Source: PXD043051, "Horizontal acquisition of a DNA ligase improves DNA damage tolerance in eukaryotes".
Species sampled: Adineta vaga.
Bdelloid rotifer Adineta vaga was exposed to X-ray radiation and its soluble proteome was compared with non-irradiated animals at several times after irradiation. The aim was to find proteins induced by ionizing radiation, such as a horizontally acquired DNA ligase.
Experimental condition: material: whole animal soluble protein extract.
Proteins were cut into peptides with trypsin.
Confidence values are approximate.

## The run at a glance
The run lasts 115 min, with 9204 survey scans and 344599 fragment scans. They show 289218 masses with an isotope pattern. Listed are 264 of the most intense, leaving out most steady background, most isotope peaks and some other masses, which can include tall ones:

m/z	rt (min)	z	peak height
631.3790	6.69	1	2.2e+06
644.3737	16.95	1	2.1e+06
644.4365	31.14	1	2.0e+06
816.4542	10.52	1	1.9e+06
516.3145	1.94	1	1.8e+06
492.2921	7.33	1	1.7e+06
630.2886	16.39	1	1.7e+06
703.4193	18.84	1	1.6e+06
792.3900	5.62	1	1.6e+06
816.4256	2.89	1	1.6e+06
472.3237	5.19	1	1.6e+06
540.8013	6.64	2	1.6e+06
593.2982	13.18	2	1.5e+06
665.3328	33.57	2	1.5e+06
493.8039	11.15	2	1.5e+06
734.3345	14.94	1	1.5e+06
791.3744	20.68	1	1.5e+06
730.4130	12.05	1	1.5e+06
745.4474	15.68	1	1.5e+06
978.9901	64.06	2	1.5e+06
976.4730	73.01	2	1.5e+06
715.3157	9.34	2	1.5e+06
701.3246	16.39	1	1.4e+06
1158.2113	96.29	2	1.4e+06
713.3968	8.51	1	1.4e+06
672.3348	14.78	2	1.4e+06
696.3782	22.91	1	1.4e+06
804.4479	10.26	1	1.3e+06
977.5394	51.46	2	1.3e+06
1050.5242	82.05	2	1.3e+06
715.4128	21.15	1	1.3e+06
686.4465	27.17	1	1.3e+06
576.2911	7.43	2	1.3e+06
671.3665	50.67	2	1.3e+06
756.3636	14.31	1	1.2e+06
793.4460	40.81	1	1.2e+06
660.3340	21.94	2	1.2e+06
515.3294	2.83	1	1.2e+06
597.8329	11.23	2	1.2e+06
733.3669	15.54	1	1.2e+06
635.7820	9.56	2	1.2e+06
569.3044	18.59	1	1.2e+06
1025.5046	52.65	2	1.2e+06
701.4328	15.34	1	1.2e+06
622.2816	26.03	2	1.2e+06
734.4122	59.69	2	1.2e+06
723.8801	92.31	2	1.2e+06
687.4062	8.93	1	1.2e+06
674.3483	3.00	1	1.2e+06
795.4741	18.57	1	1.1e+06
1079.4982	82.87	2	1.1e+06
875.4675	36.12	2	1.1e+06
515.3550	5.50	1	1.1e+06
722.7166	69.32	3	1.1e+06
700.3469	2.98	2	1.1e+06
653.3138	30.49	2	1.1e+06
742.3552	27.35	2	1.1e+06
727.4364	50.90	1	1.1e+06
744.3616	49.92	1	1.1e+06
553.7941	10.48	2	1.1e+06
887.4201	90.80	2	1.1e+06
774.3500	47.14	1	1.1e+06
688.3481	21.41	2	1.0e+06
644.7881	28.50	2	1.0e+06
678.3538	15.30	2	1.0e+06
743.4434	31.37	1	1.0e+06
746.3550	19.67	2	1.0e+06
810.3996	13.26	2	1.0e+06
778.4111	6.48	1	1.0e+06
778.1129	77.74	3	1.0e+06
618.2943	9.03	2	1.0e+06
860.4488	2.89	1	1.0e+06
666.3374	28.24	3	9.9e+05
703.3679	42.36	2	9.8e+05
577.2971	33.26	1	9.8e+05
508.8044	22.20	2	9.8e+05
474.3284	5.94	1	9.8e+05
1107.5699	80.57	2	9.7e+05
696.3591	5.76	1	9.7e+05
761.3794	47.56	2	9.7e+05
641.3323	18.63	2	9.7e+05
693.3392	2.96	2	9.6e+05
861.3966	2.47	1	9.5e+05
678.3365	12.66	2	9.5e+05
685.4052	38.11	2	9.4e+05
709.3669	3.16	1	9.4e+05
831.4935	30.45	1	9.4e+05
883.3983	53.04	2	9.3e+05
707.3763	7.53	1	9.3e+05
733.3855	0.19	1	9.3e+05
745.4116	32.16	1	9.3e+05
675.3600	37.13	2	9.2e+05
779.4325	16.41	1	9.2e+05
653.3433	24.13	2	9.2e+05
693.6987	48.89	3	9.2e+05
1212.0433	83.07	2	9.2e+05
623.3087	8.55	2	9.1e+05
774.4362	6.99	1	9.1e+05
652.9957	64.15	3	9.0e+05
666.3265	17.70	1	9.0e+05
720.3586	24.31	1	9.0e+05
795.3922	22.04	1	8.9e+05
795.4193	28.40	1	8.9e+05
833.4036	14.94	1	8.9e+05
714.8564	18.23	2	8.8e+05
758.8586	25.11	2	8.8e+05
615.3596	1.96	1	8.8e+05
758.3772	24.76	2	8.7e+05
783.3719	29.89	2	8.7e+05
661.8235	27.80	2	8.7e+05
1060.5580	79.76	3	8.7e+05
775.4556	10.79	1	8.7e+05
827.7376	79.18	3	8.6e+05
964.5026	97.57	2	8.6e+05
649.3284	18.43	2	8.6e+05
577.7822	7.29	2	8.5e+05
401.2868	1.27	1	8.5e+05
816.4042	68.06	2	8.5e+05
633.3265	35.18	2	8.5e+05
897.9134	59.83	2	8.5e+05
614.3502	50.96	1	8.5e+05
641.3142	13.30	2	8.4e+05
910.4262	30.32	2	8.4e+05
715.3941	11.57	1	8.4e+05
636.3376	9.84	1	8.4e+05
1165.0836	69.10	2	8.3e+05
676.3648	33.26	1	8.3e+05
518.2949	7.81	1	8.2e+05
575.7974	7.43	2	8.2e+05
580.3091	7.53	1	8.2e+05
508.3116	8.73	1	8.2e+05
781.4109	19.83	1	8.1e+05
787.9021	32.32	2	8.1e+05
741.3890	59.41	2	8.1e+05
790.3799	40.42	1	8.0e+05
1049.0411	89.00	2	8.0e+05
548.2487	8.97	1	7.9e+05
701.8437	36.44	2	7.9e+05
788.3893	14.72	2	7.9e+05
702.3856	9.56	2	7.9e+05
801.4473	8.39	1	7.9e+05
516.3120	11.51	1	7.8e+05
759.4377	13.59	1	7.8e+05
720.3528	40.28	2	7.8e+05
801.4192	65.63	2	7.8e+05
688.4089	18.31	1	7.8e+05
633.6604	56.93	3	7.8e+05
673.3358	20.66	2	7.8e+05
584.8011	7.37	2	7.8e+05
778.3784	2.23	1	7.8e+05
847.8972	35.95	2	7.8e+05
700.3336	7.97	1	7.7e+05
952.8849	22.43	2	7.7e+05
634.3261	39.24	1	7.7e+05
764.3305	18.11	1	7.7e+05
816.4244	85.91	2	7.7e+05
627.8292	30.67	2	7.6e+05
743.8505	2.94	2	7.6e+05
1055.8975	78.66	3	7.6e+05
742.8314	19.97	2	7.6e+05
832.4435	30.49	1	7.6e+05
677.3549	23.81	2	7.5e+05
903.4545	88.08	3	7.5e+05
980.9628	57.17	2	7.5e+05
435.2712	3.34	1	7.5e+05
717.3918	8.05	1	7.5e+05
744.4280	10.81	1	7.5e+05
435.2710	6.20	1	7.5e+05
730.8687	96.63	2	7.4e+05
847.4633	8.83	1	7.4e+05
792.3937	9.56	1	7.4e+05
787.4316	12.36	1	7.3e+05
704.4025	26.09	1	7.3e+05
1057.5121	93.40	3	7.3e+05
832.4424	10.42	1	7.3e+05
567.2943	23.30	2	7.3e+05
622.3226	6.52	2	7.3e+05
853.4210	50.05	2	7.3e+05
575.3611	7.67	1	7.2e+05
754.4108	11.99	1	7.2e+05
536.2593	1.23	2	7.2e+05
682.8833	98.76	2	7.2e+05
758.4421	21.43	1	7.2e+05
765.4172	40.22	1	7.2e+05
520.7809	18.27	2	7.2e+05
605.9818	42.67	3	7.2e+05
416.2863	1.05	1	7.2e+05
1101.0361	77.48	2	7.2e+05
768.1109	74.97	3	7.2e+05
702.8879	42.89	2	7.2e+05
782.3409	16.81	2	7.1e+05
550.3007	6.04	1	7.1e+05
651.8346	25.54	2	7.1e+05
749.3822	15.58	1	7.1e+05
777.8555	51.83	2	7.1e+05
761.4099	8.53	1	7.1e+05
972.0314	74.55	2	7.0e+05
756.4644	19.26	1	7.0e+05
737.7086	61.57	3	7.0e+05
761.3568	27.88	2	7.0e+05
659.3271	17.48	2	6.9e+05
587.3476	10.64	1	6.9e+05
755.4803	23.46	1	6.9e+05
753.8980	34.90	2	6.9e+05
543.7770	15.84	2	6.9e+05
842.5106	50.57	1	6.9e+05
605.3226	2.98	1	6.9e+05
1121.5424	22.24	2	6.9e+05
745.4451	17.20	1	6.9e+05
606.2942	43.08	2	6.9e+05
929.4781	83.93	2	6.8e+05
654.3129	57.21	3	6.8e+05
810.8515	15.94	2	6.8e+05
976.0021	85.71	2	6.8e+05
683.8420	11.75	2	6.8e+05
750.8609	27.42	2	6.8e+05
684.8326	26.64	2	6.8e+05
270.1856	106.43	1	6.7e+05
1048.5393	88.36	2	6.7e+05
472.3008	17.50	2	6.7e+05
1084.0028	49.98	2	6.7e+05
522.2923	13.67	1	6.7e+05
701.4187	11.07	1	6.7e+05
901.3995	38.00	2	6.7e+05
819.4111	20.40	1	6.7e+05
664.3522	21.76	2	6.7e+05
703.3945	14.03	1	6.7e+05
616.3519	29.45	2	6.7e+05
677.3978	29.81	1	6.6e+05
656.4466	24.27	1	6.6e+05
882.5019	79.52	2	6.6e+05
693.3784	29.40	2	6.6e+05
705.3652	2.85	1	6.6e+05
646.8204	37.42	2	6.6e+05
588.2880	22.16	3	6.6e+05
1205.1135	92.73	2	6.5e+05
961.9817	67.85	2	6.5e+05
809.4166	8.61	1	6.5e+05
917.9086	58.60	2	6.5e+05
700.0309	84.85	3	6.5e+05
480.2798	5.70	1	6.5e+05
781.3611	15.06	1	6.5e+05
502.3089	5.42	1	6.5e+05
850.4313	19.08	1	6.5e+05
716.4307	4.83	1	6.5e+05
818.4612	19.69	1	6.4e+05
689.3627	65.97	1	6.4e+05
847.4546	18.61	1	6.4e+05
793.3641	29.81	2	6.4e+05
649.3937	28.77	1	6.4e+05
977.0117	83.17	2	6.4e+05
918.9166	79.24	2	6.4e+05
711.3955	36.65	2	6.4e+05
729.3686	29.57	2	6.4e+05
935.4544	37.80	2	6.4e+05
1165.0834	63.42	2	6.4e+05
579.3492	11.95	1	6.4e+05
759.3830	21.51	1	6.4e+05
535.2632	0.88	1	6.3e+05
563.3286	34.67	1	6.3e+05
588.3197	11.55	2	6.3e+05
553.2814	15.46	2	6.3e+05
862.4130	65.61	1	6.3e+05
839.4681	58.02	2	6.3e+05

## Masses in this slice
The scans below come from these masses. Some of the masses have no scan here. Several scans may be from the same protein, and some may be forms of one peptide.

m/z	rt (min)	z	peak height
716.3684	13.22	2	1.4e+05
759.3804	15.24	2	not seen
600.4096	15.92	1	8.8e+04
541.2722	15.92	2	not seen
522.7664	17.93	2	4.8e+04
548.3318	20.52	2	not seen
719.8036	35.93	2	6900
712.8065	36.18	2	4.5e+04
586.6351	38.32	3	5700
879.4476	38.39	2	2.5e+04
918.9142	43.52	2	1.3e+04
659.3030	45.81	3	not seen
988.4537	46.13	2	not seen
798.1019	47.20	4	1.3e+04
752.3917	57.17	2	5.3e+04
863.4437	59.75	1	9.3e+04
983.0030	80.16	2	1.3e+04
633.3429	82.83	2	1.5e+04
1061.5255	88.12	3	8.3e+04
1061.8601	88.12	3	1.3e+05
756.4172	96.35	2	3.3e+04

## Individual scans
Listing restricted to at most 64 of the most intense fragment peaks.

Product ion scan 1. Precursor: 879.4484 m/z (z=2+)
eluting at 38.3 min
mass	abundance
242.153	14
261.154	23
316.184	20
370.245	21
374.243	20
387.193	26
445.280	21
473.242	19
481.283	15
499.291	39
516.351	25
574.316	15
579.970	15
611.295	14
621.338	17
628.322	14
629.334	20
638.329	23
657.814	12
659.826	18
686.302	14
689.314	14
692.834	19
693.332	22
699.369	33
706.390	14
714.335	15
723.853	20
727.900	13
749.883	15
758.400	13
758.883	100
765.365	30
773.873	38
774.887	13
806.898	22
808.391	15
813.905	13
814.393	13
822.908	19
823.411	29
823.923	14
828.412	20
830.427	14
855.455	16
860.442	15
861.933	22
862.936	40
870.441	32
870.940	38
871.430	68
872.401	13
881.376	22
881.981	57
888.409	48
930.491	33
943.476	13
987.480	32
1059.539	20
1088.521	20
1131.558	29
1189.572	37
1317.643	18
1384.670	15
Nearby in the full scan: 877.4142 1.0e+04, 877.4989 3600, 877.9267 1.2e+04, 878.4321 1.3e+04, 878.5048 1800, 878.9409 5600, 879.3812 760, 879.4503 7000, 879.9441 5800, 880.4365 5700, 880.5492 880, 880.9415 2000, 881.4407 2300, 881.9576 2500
Fragment matches: y13++ 758.88 | b4 499.29 | parent-NH3++ 870.94 | y8 930.49 | b6 699.37 | parent-H2O++ 870.44 | y14++ iso1 823.41 | y2 261.15 | b12++ iso1 693.33 | y4 445.28 | b3 370.25 | b7 828.41 | y9 1059.54 | y3 374.24 | b12++ 692.83 | y14++ 822.91 | y13-H2O++ 749.88 | y5 574.32 | b4-H2O 481.28 | b12 1384.67 | b2 242.15 | b5 628.32 | b5-NH3 611.30 | y14-H2O++ 813.91 | y14-NH3++ 814.39
Candidate: LQKEEAENLEEALNK [confident]
Source protein: Uncharacterized protein (EDS130_LOCUS22703, A0A814SYF1, Adineta ricciae)

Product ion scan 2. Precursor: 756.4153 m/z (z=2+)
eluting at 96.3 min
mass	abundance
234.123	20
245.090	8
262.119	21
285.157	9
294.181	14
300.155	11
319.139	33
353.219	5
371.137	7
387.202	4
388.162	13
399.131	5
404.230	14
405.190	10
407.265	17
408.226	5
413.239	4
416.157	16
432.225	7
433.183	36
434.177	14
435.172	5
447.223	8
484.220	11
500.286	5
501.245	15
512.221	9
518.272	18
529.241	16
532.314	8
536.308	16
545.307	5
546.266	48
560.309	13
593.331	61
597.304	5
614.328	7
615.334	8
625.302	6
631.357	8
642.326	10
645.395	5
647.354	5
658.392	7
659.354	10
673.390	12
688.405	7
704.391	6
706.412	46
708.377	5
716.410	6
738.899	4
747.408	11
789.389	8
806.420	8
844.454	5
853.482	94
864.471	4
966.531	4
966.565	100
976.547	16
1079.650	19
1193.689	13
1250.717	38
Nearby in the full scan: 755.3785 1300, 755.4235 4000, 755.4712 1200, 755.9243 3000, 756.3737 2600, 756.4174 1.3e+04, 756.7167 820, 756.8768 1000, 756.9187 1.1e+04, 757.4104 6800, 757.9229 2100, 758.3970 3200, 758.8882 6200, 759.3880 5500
Fragment matches: y8 966.57 | y7 853.48 | y5 593.33 | b5 546.27 | y6 706.41 | y11 1250.72 | b4 433.18 | b3 319.14 | b2 262.12 | a2 234.12 | y9 1079.65 | a5 518.27 | y3 407.27 | b5-NH3 529.24 | b4-NH3 416.16 | y4 536.31 | y2 294.18 | y10 1193.69 | parent-H2O++ 747.41 | internal IGE 300.16 | b6-NH3 642.33 | a4 405.19 | b6 659.35 | internal GNI 285.16 | b2-NH3 245.09 | b7 806.42 | b7-NH3 789.39 | internal FIGE 447.22 | a6 631.36 | y6-H2O 688.41 | internal FGNI 432.23 | internal IGEL 413.24
Candidate: NFGNILFIGELFK [confident]
Source protein: a variant or close relative of Uncharacterized protein (EDS130_LOCUS22703, A0A814SYF1, Adineta ricciae)

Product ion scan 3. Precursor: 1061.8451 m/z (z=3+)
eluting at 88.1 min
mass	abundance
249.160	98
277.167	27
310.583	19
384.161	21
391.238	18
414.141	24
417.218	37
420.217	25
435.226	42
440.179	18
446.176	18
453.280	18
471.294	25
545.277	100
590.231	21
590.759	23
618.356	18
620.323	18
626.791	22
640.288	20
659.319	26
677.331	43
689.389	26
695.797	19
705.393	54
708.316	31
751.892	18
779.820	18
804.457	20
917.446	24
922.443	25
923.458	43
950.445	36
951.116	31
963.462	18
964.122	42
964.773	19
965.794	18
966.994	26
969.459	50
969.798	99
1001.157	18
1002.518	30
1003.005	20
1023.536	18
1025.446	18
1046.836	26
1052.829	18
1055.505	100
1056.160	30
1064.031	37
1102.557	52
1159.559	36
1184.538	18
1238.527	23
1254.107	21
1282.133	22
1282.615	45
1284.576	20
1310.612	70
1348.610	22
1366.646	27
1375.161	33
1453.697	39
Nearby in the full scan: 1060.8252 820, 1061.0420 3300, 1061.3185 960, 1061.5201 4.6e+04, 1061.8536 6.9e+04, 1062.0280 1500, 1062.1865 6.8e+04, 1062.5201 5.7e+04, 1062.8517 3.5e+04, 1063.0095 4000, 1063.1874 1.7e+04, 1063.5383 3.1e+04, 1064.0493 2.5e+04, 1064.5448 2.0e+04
Fragment matches: b5-H2O 545.28 | parent-H2O+++ 1055.51 | y29+++ iso1 969.80 | a2 249.16 | y26++ 1310.61 | y6 705.39 | y29+++ 969.46 | b7 677.33 | y17++ 923.46 | b4 435.23 | y29++ 1453.70 | b4-H2O 417.22 | y22++ 1159.56 | y19++ 1002.52 | y18++ 966.99 | b7-H2O 659.32 | y4 471.29 | y25++ 1282.13 | b21++ 1025.45 | y5 618.36 | internal MDQA 446.18 | y4-H2O 453.28
Candidate: YIGTQGGGMDQAASC[Carbamidomethyl]LAHSGSAMLISFNPLK isolated at M+1 [probable]
Source protein: N-acetylgalactosamine kinase (EDS130_LOCUS15009, A0A814H1K1, Adineta ricciae)

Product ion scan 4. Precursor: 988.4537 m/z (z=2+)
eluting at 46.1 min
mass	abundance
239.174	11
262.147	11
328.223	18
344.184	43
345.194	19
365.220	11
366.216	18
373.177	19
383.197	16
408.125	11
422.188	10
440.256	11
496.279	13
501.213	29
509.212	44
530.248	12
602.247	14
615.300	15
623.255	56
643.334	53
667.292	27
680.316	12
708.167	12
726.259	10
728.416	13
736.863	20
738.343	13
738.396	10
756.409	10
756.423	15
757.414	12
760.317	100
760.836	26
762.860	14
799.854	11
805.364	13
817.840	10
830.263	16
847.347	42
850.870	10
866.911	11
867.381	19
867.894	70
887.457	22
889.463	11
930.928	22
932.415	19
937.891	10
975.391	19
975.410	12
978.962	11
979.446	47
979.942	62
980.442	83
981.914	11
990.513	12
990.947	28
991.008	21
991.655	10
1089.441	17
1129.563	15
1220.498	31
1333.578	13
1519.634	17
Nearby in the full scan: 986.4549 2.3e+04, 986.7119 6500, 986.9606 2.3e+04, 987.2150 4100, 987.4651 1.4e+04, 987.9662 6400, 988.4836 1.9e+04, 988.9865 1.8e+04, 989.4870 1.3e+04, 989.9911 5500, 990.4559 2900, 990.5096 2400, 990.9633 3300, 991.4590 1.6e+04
Fragment matches: y6 760.32 | parent-NH3++ iso1 980.44 | parent-NH3++ 979.94 | y5 623.26 | b6 643.33 | parent-H2O++ 979.45 | y4 509.21 | b3 344.18 | y7 847.35 | y10 1220.50 | y11++ 667.29 | b8 887.46 | y15++ 867.38 | y9 1089.44 | y13 1519.63 | b10 1129.56 | y11 1333.58 | b5-H2O 496.28 | a7 728.42 | y8 975.41 | y2 262.15 | y3 422.19 | b7 756.41 | b7-H2O 738.40
Candidate: LETLGELMNQSHNSC[Carbamidomethyl]SR [confident]
Source protein: N-acetylgalactosamine kinase (EDS130_LOCUS15009, A0A814H1K1, Adineta ricciae)

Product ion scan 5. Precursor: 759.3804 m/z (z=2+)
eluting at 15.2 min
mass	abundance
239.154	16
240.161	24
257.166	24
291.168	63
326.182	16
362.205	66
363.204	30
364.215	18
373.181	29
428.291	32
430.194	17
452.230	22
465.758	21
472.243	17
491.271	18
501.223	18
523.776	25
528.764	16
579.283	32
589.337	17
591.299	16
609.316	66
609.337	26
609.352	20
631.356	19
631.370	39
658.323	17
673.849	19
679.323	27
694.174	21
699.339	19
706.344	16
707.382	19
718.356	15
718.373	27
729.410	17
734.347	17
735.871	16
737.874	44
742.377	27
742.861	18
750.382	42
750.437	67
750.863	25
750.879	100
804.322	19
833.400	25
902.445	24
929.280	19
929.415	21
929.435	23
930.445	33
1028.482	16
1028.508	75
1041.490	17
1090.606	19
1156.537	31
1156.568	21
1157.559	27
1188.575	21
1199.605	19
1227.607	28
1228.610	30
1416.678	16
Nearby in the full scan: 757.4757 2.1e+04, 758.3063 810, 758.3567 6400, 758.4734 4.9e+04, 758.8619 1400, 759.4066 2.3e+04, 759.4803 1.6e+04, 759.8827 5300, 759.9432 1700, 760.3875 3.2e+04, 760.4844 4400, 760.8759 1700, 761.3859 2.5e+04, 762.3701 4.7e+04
Fragment matches: b9 1028.51 | y4 362.21 | y3 291.17 | parent-H2O++ 750.38 | b11 iso1 1228.61 | b11 1227.61 | y7 718.37 | parent-NH3++ 750.86 | y8 833.40 | b8 929.44 | b10 1156.57 | y11-NH3 1199.61 | b4 430.19 | y6 589.34
Candidate: TAEQVRDEVQASGK [confident]
Source protein: peptide-methionine (S)-S-oxide reductase (EDS130_LOCUS33349, A0A813ULF0, Adineta ricciae)

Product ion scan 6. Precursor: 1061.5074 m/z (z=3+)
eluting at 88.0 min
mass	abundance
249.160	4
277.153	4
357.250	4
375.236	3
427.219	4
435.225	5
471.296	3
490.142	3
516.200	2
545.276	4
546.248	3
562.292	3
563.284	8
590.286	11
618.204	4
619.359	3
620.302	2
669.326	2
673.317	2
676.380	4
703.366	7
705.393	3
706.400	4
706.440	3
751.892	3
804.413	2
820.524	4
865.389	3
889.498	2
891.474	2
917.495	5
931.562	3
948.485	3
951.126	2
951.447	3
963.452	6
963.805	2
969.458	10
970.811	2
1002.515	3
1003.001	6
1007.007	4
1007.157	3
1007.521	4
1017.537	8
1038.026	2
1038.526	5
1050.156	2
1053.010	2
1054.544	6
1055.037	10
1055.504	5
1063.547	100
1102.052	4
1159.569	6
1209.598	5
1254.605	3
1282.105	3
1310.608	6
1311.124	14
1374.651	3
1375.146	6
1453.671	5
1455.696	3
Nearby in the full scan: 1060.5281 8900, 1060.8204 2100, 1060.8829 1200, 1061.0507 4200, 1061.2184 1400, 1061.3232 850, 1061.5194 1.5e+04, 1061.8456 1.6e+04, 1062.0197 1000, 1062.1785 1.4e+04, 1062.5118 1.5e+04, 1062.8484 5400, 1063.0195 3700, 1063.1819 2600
Fragment matches: y29+++ 969.46 | b5 563.28 | y27++ iso1 1375.15 | y22++ 1159.57 | parent-H2O+++ 1055.50 | b4 435.23 | b5-H2O 545.28 | b2 277.15 | a2 249.16 | y21++ 1102.05 | y3 357.25 | y19++ 1002.52 | b9 865.39 | y25++ 1282.11 | y8 931.56 | y6 705.39 | y4 471.30 | y27++ 1374.65 | y30+++ 1007.16 | y20++ 1038.03 | b6 620.30
Candidate: YIGTQGGGMDQAASC[Carbamidomethyl]LAHSGSAMLISFNPLK [probable]
Source protein: N-acetylgalactosamine kinase (EDS130_LOCUS15009, A0A814H1K1, Adineta ricciae)

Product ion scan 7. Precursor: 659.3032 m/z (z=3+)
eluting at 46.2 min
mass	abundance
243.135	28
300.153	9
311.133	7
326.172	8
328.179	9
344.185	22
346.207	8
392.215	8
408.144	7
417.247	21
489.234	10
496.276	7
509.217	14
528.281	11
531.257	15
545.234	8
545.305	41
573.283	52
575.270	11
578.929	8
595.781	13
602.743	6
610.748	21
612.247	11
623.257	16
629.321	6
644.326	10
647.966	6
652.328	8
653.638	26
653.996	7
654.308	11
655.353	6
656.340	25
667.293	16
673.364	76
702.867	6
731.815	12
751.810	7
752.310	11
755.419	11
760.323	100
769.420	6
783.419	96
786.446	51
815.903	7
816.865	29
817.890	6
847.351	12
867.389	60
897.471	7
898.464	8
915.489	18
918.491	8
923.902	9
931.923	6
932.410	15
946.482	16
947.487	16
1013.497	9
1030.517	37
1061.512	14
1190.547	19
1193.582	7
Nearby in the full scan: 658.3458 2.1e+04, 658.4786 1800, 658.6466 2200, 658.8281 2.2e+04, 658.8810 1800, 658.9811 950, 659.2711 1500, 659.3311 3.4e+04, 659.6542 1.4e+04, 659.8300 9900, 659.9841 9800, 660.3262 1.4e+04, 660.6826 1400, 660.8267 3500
The same neutral mass as scan 4, in a different charge state and at about the same time. The peaks in common include that scan's b3, y4, y5, y6, y7, y11++ and y15++.
Fragment matches: y6 760.32 | y15++ 867.39 | y14++ 816.87 | b2 243.14 | parent-NH3+++ 653.64 | b3 344.19 | y10++ 610.75 | y11++ 667.29 | y5 623.26 | y4 509.22 | y7 847.35 | y12++ 731.82 | y13-NH3++ iso1 752.31 | y9++ 545.23 | b3-H2O 326.17 | y13-NH3++ 751.81 | b5-H2O 496.28 | y16++ 931.92
Candidate: LETLGELMNQSHNSC[Carbamidomethyl]SR [confident]
Source protein: N-acetylgalactosamine kinase (EDS130_LOCUS15009, A0A814H1K1, Adineta ricciae)

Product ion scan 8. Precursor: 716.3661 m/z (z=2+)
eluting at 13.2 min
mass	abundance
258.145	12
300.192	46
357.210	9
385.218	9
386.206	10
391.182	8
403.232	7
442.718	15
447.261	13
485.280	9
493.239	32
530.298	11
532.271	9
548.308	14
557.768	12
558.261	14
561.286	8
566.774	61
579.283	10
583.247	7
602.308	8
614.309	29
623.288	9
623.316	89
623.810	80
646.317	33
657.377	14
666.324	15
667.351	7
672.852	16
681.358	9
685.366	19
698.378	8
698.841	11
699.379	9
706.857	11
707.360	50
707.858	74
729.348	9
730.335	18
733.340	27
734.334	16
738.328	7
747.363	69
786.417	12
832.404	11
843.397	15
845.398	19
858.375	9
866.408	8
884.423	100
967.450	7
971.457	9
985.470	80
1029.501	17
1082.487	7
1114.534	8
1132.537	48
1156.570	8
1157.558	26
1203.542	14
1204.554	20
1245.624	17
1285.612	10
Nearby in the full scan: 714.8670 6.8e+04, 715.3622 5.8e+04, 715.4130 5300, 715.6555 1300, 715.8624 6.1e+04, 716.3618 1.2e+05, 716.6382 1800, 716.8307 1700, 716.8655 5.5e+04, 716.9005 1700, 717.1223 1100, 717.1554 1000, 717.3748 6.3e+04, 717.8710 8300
Fragment matches: y7 884.42 | y10++ 623.32 | y8 985.47 | parent-NH3++ 707.86 | y6 747.36 | y9++ 566.77 | parent-H2O++ 707.36 | y9 1132.54 | b3 300.19 | y5 646.32 | y8++ 493.24 | y10-H2O++ 614.31 | b10 1157.56 | b6 685.37 | y6-NH3 730.34 | b9 1029.50 | y10 1245.62 | y11++ 672.85 | y7++ 442.72 | y9-NH3++ 558.26 | b5 548.31 | a6 657.38 | b4 447.26 | b7 786.42 | y9-H2O++ 557.77 | y2-NH3 258.15 | b5-H2O 530.30 | b11 1285.61 | y3-NH3 386.21 | b10++ 579.28 | y4 532.27 | y6-H2O 729.35 | y3-H2O 385.22 | y9-H2O 1114.53 | y7-H2O 866.41 | y3 403.23 | b6-H2O 667.35
Candidate: SVIFTHTNEQQK [confident]
Source protein: peptide-methionine (S)-S-oxide reductase (EDS130_LOCUS33349, A0A813ULF0, Adineta ricciae)

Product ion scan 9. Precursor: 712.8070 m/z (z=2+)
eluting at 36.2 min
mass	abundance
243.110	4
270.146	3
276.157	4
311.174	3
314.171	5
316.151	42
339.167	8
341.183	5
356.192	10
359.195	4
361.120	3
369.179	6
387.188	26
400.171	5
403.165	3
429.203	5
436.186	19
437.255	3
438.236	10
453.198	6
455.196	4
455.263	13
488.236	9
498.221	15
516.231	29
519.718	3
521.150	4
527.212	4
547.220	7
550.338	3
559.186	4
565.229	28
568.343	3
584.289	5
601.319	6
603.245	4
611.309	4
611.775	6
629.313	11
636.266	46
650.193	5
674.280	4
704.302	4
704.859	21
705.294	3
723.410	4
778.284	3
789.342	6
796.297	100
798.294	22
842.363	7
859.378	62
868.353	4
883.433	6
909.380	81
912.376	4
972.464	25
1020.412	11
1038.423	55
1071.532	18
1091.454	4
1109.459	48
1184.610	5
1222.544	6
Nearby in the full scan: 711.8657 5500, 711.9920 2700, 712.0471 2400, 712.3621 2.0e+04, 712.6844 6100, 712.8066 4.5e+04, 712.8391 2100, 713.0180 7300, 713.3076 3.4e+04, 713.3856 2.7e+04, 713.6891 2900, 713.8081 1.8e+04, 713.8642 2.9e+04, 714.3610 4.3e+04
Fragment matches: y6 796.30 | y7 909.38 | y8 1038.42 | y9 1109.46 | y5 636.27 | b3 316.15 | b5 516.23 | y4 565.23 | b4 387.19 | y3 436.19 | b5-H2O 498.22 | b6 629.31 | y8-H2O 1020.41 | a5 488.24 | y4-H2O 547.22 | y10 1222.54 | y10++ 611.78 | a6 601.32 | b7 789.34 | b4-H2O 369.18 | internal LAE 314.17 | a4 359.20 | b6-H2O 611.31 | y7++ 455.20 | y9-H2O 1091.45 | internal C[Carbamidomethyl]AEC[Carbamidomethyl] 521.15 | y2 276.16 | internal ELC[Carbamidomethyl] 403.17 | y6-H2O 778.28 | y8++ 519.72 | internal C[Carbamidomethyl]AE 361.12
Candidate: SDLAELC[Carbamidomethyl]AEC[Carbamidomethyl]EK [confident]
Source protein: N-acetylgalactosamine kinase (EDS130_LOCUS15009, A0A814H1K1, Adineta ricciae)

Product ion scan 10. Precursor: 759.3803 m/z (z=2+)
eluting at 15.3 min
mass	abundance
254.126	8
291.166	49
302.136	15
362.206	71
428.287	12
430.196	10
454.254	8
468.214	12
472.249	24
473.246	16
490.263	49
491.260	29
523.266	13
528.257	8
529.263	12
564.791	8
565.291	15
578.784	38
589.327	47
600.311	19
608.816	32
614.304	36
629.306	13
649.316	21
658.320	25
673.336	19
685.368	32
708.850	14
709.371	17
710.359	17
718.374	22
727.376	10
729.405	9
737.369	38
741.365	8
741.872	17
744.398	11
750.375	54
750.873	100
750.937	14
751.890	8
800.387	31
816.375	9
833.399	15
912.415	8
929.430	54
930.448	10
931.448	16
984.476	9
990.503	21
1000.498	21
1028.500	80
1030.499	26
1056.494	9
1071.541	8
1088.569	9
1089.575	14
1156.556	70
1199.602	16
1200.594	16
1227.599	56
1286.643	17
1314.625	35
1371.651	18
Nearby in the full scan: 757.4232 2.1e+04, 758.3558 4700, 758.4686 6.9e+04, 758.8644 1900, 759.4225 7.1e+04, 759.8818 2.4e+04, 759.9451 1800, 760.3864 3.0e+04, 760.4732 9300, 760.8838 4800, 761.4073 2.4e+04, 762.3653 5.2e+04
Same precursor as scan 5 and at about the same time. The peaks in common include that scan's b9, b10, b11, y3, y4, y6, y7 and y8.
Fragment matches: parent-NH3++ 750.87 | b9 1028.50 | y4 362.21 | b10 1156.56 | b11 1227.60 | parent-H2O++ 750.38 | b8 929.43 | y3 291.17 | y5 490.26 | y6 589.33 | b10++ 578.78 | b11++ 614.30 | b12 1314.63 | b6 685.37 | y11++ 608.82 | b7 800.39 | y5-H2O 472.25 | y7 718.37 | b12-NH3++ 649.32 | y11-NH3++ 600.31 | y12++ 673.34 | b13 1371.65 | a12 1286.64 | y11-NH3 1199.60 | b3 302.14 | y8 833.40 | y13++ 708.85 | b5 529.26 | b4 430.20 | y8-NH3 816.38 | y10 1088.57 | y10-NH3 1071.54 | b8-NH3 912.42
Candidate: TAEQVRDEVQASGK [confident]
Source protein: peptide-methionine (S)-S-oxide reductase (EDS130_LOCUS33349, A0A813ULF0, Adineta ricciae)

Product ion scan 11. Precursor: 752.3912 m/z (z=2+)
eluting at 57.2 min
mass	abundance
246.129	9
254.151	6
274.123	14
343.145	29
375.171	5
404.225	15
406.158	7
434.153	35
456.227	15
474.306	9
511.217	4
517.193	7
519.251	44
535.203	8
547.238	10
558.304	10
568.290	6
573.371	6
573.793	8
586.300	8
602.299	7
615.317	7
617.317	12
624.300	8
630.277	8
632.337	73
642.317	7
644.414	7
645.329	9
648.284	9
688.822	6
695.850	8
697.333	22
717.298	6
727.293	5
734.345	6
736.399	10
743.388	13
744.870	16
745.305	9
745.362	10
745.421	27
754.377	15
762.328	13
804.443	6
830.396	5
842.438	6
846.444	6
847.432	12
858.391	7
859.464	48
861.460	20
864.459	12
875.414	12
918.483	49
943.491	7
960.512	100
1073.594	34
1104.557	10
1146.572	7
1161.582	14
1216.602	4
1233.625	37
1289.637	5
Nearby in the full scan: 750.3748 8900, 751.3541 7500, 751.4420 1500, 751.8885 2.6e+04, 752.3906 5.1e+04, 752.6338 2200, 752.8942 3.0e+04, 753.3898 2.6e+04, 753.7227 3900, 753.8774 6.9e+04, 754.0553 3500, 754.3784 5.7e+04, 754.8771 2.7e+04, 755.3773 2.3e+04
Fragment matches: y9 918.48 | y8 861.46 | y11 1161.58 | parent-H2O++ 743.39 | y10 1104.56 | a6 558.30 | y4 474.31 | y13++ 645.33 | b6 586.30 | y14++ 695.85 | y6 644.41 | b6-H2O 568.29 | y7 804.44 | b3-H2O 254.15 | y5 573.37 | y13 1289.64
Candidate: LTGAGWGGC[Carbamidomethyl]AVSLVR [confident]
Source protein: N-acetylgalactosamine kinase (EDS130_LOCUS15009, A0A814H1K1, Adineta ricciae)

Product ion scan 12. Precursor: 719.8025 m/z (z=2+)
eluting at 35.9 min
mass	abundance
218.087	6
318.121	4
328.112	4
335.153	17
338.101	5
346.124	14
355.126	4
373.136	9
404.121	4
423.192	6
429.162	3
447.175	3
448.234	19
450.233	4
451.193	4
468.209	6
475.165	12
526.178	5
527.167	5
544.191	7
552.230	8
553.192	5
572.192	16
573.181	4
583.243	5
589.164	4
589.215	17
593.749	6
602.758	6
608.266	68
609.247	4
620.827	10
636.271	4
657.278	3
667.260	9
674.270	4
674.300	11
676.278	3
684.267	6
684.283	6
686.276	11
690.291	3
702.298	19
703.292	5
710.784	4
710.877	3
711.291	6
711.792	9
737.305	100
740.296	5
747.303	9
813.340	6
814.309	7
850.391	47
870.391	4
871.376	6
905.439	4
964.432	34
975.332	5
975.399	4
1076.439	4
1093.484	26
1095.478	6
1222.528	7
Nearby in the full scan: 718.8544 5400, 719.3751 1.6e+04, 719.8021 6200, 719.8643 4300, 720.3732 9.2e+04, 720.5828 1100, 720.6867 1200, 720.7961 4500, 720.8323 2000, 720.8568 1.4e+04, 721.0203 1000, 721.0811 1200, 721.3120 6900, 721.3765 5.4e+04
Fragment matches: y5 737.31 | y4 608.27 | y6 850.39 | y7 964.43 | y8 1093.48 | b6 702.30 | y3 448.23 | b5 589.22 | y2 335.15 | b5-NH3 572.19 | b3 346.12 | b4 475.17 | a6 674.30 | internal EEN 373.14 | parent-NH3++ iso1 711.79 | b7-NH3 814.31 | y9 1222.53 | b6-H2O 684.28 | parent-NH3++ 711.29 | b7-H2O 813.34 | y9-H2O++ 602.76 | internal EEN-H2O 355.13 | y8-NH3 1076.44 | y2-NH3 318.12 | b3-H2O 328.11 | parent-H2O++ 710.78 | a4 447.18
Candidate: TDEENLEC[Carbamidomethyl]LC[Carbamidomethyl]R [confident]
Source protein: Uncharacterized protein (EDS130_LOCUS22703, A0A814SYF1, Adineta ricciae)

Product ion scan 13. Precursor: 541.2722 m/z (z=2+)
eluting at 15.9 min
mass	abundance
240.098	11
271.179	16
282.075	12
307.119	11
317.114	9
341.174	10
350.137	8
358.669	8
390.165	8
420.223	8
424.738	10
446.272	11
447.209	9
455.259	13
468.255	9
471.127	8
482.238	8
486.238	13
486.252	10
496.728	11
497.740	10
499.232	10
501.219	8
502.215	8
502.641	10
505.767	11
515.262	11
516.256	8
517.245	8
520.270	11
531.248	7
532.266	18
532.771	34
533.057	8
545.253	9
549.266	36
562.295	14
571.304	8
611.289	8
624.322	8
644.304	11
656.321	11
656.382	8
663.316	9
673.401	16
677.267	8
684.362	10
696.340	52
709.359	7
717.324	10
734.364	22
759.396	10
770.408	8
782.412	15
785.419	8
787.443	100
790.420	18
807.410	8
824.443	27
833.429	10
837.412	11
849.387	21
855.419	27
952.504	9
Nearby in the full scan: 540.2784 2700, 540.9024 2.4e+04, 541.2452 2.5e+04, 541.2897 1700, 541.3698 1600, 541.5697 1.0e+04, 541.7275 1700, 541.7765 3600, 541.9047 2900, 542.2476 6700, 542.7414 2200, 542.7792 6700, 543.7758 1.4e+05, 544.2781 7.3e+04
Fragment matches: y5 696.34 | y4 549.27 | y6 824.44 | parent-H2O++ 532.27 | b2-H2O 240.10 | b4-H2O 515.26 | b5-H2O 644.30 | y7 952.50 | y6-NH3 807.41 | y3 420.22
Candidate: EQKFELC[Carbamidomethyl]K [probable]
Source protein: N-acetylgalactosamine kinase (EDS130_LOCUS15009, A0A814H1K1, Adineta ricciae)

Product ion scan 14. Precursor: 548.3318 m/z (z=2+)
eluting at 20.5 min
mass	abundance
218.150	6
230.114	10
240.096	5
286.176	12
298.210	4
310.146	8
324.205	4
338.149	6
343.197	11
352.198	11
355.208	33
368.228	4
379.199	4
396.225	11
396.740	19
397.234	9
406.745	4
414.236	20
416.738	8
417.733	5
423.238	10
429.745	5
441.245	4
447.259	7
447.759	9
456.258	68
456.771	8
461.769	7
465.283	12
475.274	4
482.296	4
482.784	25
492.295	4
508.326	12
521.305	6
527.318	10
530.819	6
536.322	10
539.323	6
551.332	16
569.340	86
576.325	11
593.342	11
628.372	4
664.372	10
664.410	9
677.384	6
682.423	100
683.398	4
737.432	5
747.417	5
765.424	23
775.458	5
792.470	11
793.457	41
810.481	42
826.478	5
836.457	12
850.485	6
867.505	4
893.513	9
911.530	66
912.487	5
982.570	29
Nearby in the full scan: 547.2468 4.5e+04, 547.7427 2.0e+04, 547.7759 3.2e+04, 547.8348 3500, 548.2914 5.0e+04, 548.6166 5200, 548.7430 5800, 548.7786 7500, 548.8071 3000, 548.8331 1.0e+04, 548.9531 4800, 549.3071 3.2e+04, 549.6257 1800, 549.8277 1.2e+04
Fragment matches: y6 682.42 | y5 569.34 | y4 456.26 | y8 911.53 | y7 810.48 | y7-NH3 793.46 | y3 355.21 | y9 982.57 | y9-H2O++ 482.78 | b4 414.24 | y7-H2O++ 396.74 | y5-H2O 551.33 | b3 286.18 | internal ILTH 465.28 | internal LTH 352.20 | internal TQI 343.20 | b4-H2O 396.23 | y7-H2O 792.47 | b5 527.32 | internal TQ 230.11 | y6-H2O 664.41 | y8-H2O 893.51 | y8-NH3++ 447.76 | y7-NH3++ 397.23 | y8-H2O++ 447.26 | y2 218.15 | parent-H2O++ 539.32 | b9++ 475.27
Candidate: LATQILTHAK [confident]
Source protein: N-acetylgalactosamine kinase (EDS130_LOCUS15009, A0A814H1K1, Adineta ricciae)

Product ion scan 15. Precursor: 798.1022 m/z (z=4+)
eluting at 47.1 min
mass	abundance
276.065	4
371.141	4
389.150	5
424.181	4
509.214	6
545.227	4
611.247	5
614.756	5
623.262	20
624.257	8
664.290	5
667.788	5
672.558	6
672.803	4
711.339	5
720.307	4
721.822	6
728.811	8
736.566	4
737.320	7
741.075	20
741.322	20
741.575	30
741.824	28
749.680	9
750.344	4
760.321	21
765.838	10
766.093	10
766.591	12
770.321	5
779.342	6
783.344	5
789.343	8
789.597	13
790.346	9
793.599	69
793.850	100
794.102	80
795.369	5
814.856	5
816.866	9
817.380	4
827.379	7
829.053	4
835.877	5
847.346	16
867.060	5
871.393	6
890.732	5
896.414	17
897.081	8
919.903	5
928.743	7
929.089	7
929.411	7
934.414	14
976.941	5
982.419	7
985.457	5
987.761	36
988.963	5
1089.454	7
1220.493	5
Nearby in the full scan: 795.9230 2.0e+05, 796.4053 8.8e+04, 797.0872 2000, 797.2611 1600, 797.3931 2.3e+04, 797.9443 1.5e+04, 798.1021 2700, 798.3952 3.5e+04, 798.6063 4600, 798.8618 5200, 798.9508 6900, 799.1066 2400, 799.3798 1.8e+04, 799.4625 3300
Compared with scan 4, this peptide measures about 1213.49 Da heavier. The peaks in common include that scan's y4, y5, y6, y7, y9 and y10.
Fragment matches: parent-NH3++++ 793.85 | parent-NH3++++ iso1 794.10 | parent-H2O++++ 793.60 | y25+++ 987.76 | y25++++ iso2 741.58 | y25++++ iso3 741.82 | y6 760.32 | y25++++ 741.08 | y5 623.26 | y25++++ iso1 741.32 | y7 847.35 | y24+++ 934.41 | y26++++ 765.84 | y26++++ iso1 766.09 | y19+++ 749.68 | y14++ 816.87 | b12++ 728.81 | y9 1089.45 | b13++ 779.34 | y4 509.21 | y10 1220.49 | b17-NH3++ 976.94 | b13-H2O++ 770.32 | b3 389.15 | y18+++ 711.34 | y20+++ 795.37 | b16-H2O++ 919.90 | b14++ 835.88 | b11++ 664.29 | b17++ 985.46 | y22+++ 867.06 | internal C[Carbamidomethyl]D 276.07 | b3-H2O 371.14 | y7++ 424.18 | b12-NH3++ 720.31 | y21+++ 829.05 | y9++ 545.23
Candidate: Q[Deamidated]VC[Carbamidomethyl]DSNTHDRLETLGELMNQSHNSC[Carbamidomethyl]SR [likely]; or QVC[Carbamidomethyl]DSN[Deamidated]THDRLETLGELMNQSHNSC[Carbamidomethyl]SR [unlikely]
Source protein: N-acetylgalactosamine kinase (EDS130_LOCUS15009, A0A814H1K1, Adineta ricciae)

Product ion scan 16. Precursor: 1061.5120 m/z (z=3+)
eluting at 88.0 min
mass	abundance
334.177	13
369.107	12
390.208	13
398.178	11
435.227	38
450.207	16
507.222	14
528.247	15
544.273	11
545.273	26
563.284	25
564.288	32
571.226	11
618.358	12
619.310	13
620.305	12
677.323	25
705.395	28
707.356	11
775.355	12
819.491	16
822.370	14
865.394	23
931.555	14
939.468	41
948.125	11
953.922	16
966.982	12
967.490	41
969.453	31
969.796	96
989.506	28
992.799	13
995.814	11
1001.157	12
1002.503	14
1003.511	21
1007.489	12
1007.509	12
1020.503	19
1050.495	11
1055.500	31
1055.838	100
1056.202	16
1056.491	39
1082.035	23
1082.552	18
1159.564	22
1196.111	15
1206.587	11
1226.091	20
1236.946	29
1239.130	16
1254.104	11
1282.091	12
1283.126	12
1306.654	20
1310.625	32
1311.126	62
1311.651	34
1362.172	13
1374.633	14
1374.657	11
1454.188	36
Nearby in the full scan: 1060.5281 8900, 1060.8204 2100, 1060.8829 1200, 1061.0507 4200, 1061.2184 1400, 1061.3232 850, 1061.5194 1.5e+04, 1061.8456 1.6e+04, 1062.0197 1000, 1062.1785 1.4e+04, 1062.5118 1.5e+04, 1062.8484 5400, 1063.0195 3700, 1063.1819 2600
The same precursor as scan 6 and at about the same time. Recurring here: scan 6's b6, b9, y6, y8, y19++, y22++, y25++ and y27++.
Fragment matches: parent-NH3+++ 1055.84 | y26++ iso1 1311.13 | b4 435.23 | y26++ 1310.63 | parent-H2O+++ 1055.50 | y6 705.40 | b5-H2O 545.27 | b7 677.32 | b5 563.28 | b9 865.39 | y22++ 1159.56 | y19++ 1002.50 | y8 931.56 | b3 334.18 | y5 618.36 | y18++ 966.98 | y25++ 1282.09 | b6 620.31 | y27++ 1374.66
Candidate: YIGTQGGGMDQAASC[Carbamidomethyl]LAHSGSAMLISFNPLK [probable]
Source protein: N-acetylgalactosamine kinase (EDS130_LOCUS15009, A0A814H1K1, Adineta ricciae)

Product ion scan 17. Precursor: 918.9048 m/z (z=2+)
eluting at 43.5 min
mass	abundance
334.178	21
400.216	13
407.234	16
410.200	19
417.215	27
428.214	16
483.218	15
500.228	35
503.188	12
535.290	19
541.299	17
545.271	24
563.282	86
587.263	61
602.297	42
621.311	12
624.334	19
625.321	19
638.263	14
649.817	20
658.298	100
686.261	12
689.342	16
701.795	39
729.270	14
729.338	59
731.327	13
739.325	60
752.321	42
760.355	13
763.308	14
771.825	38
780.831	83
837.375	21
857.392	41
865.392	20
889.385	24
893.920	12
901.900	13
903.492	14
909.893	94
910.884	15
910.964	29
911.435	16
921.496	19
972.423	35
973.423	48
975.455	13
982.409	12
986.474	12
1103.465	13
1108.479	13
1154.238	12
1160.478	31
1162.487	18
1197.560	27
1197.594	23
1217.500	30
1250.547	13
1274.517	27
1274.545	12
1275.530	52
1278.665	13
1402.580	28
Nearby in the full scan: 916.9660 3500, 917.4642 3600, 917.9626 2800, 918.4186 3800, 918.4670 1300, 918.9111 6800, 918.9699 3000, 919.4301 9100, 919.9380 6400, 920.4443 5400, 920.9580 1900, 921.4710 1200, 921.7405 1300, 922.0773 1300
Relative to scan 6, the neutral mass is about 1345.71 Da lighter. The peaks in common include scan 6's b5 and b9. Moved by the same mass, divided by the ion's charge: that scan's y27++ to 701.80 (y14++ here).
Fragment matches: y6 658.30 | parent-H2O++ 909.89 | b5 563.28 | y16++ 780.83 | y5 587.26 | y7 729.34 | b6-H2O 602.30 | y15++ 752.32 | y8 857.39 | y14++ 701.80 | y16-H2O++ 771.83 | y4 500.23 | y9 972.42 | y11 1160.48 | y12 1217.50 | y14 1402.58 | b4-H2O 417.22 | y13 1274.52 | b5-H2O 545.27 | b3 334.18 | y17++ 837.38 | b9 865.39 | a5 535.29 | b12-NH3 1162.49 | b11 1108.48 | b13 1250.55 | internal IGTQ 400.22 | y10 1103.47
Candidate: YIGTQGGGMDQAASC[Carbamidomethyl]LAH [confident]
Source protein: N-acetylgalactosamine kinase (EDS130_LOCUS15009, A0A814H1K1, Adineta ricciae)

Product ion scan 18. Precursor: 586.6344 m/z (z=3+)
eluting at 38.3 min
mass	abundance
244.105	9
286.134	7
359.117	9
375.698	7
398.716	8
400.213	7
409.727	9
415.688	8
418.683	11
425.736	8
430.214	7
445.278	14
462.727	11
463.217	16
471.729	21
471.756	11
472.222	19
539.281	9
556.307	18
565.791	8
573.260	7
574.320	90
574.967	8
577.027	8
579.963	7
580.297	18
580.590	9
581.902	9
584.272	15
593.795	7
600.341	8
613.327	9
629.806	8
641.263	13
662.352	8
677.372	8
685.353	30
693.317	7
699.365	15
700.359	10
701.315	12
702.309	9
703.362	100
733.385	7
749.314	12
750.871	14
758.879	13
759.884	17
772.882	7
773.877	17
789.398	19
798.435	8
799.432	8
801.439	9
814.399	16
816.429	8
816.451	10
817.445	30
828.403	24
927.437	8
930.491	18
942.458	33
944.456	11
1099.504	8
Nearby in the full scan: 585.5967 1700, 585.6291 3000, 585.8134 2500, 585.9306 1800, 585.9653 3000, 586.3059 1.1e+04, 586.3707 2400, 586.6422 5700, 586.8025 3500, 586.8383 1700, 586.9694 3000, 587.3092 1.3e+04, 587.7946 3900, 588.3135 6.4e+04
Same neutral mass as scan 1, at another charge and at about the same time. Recurring here: that scan's b6, b7, y4, y5, y8 and y13++.
Fragment matches: y6 703.36 | y5 574.32 | b8 942.46 | y6-H2O 685.35 | b7 828.40 | b8++ 471.73 | y8 930.49 | y5-H2O 556.31 | y14-NH3++ 814.40 | b8-NH3++ 463.22 | b6 699.37 | b10-NH3++ 584.27 | y4 445.28 | y13++ 758.88 | b8-H2O++ 462.73 | y7 816.45 | y7-NH3 799.43 | y10++ 565.79 | y7-H2O 798.44 | y7-NH3++ 400.21
Candidate: LQKEEAENLEEALNK [confident]
Source protein: Uncharacterized protein (EDS130_LOCUS22703, A0A814SYF1, Adineta ricciae)

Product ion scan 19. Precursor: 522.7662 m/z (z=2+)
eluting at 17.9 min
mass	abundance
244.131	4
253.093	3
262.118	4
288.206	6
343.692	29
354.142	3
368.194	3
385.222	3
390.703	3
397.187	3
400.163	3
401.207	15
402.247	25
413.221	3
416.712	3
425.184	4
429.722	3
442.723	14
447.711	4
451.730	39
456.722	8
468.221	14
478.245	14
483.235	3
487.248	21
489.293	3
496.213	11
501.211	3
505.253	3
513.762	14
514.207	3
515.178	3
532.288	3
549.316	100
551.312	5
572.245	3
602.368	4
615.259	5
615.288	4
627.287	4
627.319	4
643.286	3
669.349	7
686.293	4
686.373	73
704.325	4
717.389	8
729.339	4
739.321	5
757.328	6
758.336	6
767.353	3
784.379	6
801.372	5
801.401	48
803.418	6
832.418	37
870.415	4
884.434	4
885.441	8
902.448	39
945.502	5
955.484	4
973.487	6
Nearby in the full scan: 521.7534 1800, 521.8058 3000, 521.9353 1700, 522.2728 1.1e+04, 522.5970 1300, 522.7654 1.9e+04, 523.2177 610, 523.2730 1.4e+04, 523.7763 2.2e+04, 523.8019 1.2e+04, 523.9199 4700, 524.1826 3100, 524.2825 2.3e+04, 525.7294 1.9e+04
Fragment matches: y4 549.32 | y5 686.37 | y6 801.40 | y7 902.45 | y7++ 451.73 | y5++ 343.69 | y3 402.25 | y8++ 487.25 | y6++ 401.21 | parent-H2O++ 513.76 | a5 468.22 | y7-H2O++ 442.72 | y8-H2O++ 478.25 | b5 496.21 | y5-NH3 669.35 | y6-NH3 784.38 | b7 757.33 | y2 288.21 | y8 973.49 | b7-H2O 739.32 | a6 615.29 | y7-H2O 884.43 | b8 870.42 | b3 244.13 | a7 729.34 | y8-H2O 955.48 | internal FN 262.12 | b6 643.29 | y3-NH3 385.22 | internal TDHF 501.21 | internal TDH 354.14 | internal DH 253.09 | y4-NH3 532.29 | internal DHF 400.16 | internal DHFN 514.21
Candidate: AATDHFNIR [confident]
Source protein: N-acetylgalactosamine kinase (EDS130_LOCUS15009, A0A814H1K1, Adineta ricciae)

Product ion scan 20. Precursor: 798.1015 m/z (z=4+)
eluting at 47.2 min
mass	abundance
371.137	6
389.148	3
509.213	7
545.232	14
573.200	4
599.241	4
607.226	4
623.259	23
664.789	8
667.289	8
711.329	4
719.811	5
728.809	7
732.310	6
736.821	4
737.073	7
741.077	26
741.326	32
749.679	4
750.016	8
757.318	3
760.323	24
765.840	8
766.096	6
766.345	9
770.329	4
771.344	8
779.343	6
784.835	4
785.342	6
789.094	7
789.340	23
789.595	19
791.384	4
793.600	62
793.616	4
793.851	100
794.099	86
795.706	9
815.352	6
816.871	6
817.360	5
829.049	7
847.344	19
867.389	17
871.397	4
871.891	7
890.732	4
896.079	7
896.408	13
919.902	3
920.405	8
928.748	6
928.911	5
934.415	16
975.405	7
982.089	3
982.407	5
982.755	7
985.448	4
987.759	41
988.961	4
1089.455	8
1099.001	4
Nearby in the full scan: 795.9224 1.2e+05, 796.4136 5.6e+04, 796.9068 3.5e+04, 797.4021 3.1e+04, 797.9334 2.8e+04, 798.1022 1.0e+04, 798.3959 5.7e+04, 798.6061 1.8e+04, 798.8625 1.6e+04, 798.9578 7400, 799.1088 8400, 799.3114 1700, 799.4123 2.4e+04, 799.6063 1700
Relative to scan 4, this peptide measures about 1213.48 Da heavier. The peaks in common include that scan's y4, y5, y6, y7, y8, y9, y11++ and y15++.
Fragment matches: parent-NH3++++ 793.85 | parent-NH3++++ iso1 794.10 | parent-H2O++++ 793.60 | y25+++ 987.76 | y6 760.32 | y5 623.26 | y7 847.34 | y15++ 867.39 | y24+++ 934.42 | y9++ 545.23 | y23+++ iso1 896.41 | y26++++ iso2 766.35 | y19+++ iso1 750.02 | y26++++ 765.84 | y11++ 667.29 | b16-NH3++ 920.41 | y9 1089.46 | y4 509.21 | y23+++ 896.08 | y8 975.41 | y21+++ 829.05 | b12++ 728.81 | b13++ 779.34 | y14++ 816.87 | b3-H2O 371.14 | y26++++ iso1 766.10 | b12-H2O++ 719.81 | b16++ 928.91 | y19+++ 749.68 | b5-H2O 573.20 | y18+++ 711.33 | b13-H2O++ 770.33 | b17++ 985.45 | b10-NH3++ 599.24 | b19-H2O++ 1099.00 | b16-H2O++ 919.90 | b3 389.15
Candidate: Q[Deamidated]VC[Carbamidomethyl]DSNTHDRLETLGELMNQSHNSC[Carbamidomethyl]SR [likely]; or QVC[Carbamidomethyl]DSN[Deamidated]THDRLETLGELMNQSHNSC[Carbamidomethyl]SR [unlikely]
Source protein: N-acetylgalactosamine kinase (EDS130_LOCUS15009, A0A814H1K1, Adineta ricciae)

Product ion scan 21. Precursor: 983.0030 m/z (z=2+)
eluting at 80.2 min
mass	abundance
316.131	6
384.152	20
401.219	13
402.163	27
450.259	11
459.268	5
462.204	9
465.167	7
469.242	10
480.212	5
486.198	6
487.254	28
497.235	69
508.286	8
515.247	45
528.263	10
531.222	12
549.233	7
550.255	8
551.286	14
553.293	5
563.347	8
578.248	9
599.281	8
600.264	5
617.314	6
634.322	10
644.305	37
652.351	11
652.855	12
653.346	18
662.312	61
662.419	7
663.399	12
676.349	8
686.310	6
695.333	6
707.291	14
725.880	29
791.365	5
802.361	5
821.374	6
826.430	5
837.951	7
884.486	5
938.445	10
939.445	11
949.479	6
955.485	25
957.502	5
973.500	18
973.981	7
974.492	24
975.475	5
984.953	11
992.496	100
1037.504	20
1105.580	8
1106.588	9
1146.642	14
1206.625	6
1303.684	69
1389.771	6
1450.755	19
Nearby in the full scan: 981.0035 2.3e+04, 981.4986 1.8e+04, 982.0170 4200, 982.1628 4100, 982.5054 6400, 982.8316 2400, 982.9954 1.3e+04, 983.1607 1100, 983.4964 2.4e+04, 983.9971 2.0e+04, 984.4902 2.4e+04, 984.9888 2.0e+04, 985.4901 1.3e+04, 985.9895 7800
Fragment matches: y9 992.50 | y12 1303.68 | b5-H2O 497.24 | b6 662.31 | b5 515.25 | b6-H2O 644.31 | y13++ 725.88 | a5 487.25 | b4 402.16 | b9-H2O 955.49 | parent-NH3++ 974.49 | b4-H2O 384.15 | y13 1450.76 | b9 973.50 | y12++ iso1 652.86 | y12++ 652.35 | a6 634.32 | y10 iso1 1106.59 | y10 1105.58 | y4 508.29 | parent-H2O++ 973.98 | y11 1206.63 | y9-NH3 975.48 | y10++ 553.29
Candidate: ADQSIFPTLPGC[Carbamidomethyl]GIYAVR [probable]
Source protein: N-acetylgalactosamine kinase (EDS130_LOCUS15009, A0A814H1K1, Adineta ricciae)
Another precursor seems to contribute: YEDGIEINEQIVITTTK, charge 2, m/z 983.51; its peaks: y4 450.26 | b5 578.25 | b6 707.29 | y10 1146.64

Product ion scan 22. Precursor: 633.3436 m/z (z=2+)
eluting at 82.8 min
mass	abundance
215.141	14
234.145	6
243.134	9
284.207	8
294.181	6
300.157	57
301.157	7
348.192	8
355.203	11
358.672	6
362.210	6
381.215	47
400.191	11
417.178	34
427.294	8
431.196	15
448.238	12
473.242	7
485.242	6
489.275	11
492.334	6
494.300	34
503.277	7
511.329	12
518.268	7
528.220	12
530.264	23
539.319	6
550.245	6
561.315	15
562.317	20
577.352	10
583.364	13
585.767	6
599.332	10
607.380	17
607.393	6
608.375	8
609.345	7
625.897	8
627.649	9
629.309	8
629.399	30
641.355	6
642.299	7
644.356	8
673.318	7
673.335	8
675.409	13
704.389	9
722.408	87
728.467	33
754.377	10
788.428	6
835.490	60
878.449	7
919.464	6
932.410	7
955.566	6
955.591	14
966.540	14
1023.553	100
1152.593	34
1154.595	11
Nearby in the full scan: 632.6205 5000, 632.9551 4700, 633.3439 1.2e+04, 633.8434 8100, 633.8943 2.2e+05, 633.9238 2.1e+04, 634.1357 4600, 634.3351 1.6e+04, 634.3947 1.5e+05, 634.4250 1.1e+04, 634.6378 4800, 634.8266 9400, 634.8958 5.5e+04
Fragment matches: y9 1023.55 | y6 722.41 | y7 835.49 | b3 300.16 | y3 381.22 | y4 494.30 | internal GMID 417.18 | y10 1152.59 | y5 607.38 | b4 431.20 | y8 966.54 | a2 215.14 | b7-H2O 754.38 | y6-H2O 704.39 | b2 243.13 | internal IFS 348.19 | y9-H2O++ 503.28 | internal MIDI 473.24 | y2 234.15
Candidate: LEGMIDIIFSK [likely]; or LEGMIDILFSK [unlikely]
Source protein: Uncharacterized protein (EDS130_LOCUS22703, A0A814SYF1, Adineta ricciae)
Another precursor seems to contribute: TPLNLVLILDR, charge 2, m/z 633.89; its peaks: b5 539.32 | y5 629.40 | y6 728.47 | y8 955.59

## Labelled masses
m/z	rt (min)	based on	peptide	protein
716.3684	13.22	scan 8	SVIFTHTNEQQK	peptide-methionine (S)-S-oxide reductase (A0A813ULF0)
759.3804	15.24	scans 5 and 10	TAEQVRDEVQASGK	peptide-methionine (S)-S-oxide reductase (A0A813ULF0)
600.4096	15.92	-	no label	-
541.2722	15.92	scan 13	EQKFELC[Carbamidomethyl]K	N-acetylgalactosamine kinase (A0A814H1K1)
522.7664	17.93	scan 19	AATDHFNIR	N-acetylgalactosamine kinase (A0A814H1K1)
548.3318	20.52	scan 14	LATQILTHAK	N-acetylgalactosamine kinase (A0A814H1K1)
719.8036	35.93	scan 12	TDEENLEC[Carbamidomethyl]LC[Carbamidomethyl]R	Uncharacterized protein (A0A814SYF1)
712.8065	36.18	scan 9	SDLAELC[Carbamidomethyl]AEC[Carbamidomethyl]EK	N-acetylgalactosamine kinase (A0A814H1K1)
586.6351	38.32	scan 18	LQKEEAENLEEALNK	Uncharacterized protein (A0A814SYF1)
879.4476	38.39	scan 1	LQKEEAENLEEALNK	Uncharacterized protein (A0A814SYF1)
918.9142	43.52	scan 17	YIGTQGGGMDQAASC[Carbamidomethyl]LAH	N-acetylgalactosamine kinase (A0A814H1K1)
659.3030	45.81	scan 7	LETLGELMNQSHNSC[Carbamidomethyl]SR	N-acetylgalactosamine kinase (A0A814H1K1)
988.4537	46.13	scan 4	LETLGELMNQSHNSC[Carbamidomethyl]SR	N-acetylgalactosamine kinase (A0A814H1K1)
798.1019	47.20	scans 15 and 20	Q[Deamidated]VC[Carbamidomethyl]DSNTHDRLETLGELMNQSHNSC[Carbamidomethyl]SR (site uncertain)	N-acetylgalactosamine kinase (A0A814H1K1)
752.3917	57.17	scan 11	LTGAGWGGC[Carbamidomethyl]AVSLVR	N-acetylgalactosamine kinase (A0A814H1K1)
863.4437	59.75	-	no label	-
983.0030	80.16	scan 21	ADQSIFPTLPGC[Carbamidomethyl]GIYAVR	N-acetylgalactosamine kinase (A0A814H1K1)
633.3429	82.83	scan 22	LEGMIDIIFSK (I or L uncertain)	Uncharacterized protein (A0A814SYF1)
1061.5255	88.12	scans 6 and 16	YIGTQGGGMDQAASC[Carbamidomethyl]LAHSGSAMLISFNPLK	N-acetylgalactosamine kinase (A0A814H1K1)
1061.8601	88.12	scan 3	YIGTQGGGMDQAASC[Carbamidomethyl]LAHSGSAMLISFNPLK isolated at M+1	N-acetylgalactosamine kinase (A0A814H1K1)
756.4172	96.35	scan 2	NFGNILFIGELFK	a variant or close relative of Uncharacterized protein (A0A814SYF1)

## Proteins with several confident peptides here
- Scans 1, 2, 12, 18 and 22: 4 peptides of Uncharacterized protein (EDS130_LOCUS22703, A0A814SYF1, Adineta ricciae) or of its close relatives.
- Scans 3, 4, 6, 7, 9, 11, 13, 14, 15, 16, 17, 19, 20 and 21: 10 peptides of N-acetylgalactosamine kinase (EDS130_LOCUS15009, A0A814H1K1, Adineta ricciae). These scans cover residues 170-212, 236-244, 250-259, 324-331, 348-374, 400-414 and 442-459 of its 460 residues.
- Scans 5, 8 and 10: 2 peptides of peptide-methionine (S)-S-oxide reductase (EDS130_LOCUS33349, A0A813ULF0, Adineta ricciae). These scans cover residues 105-130 of its 172 residues.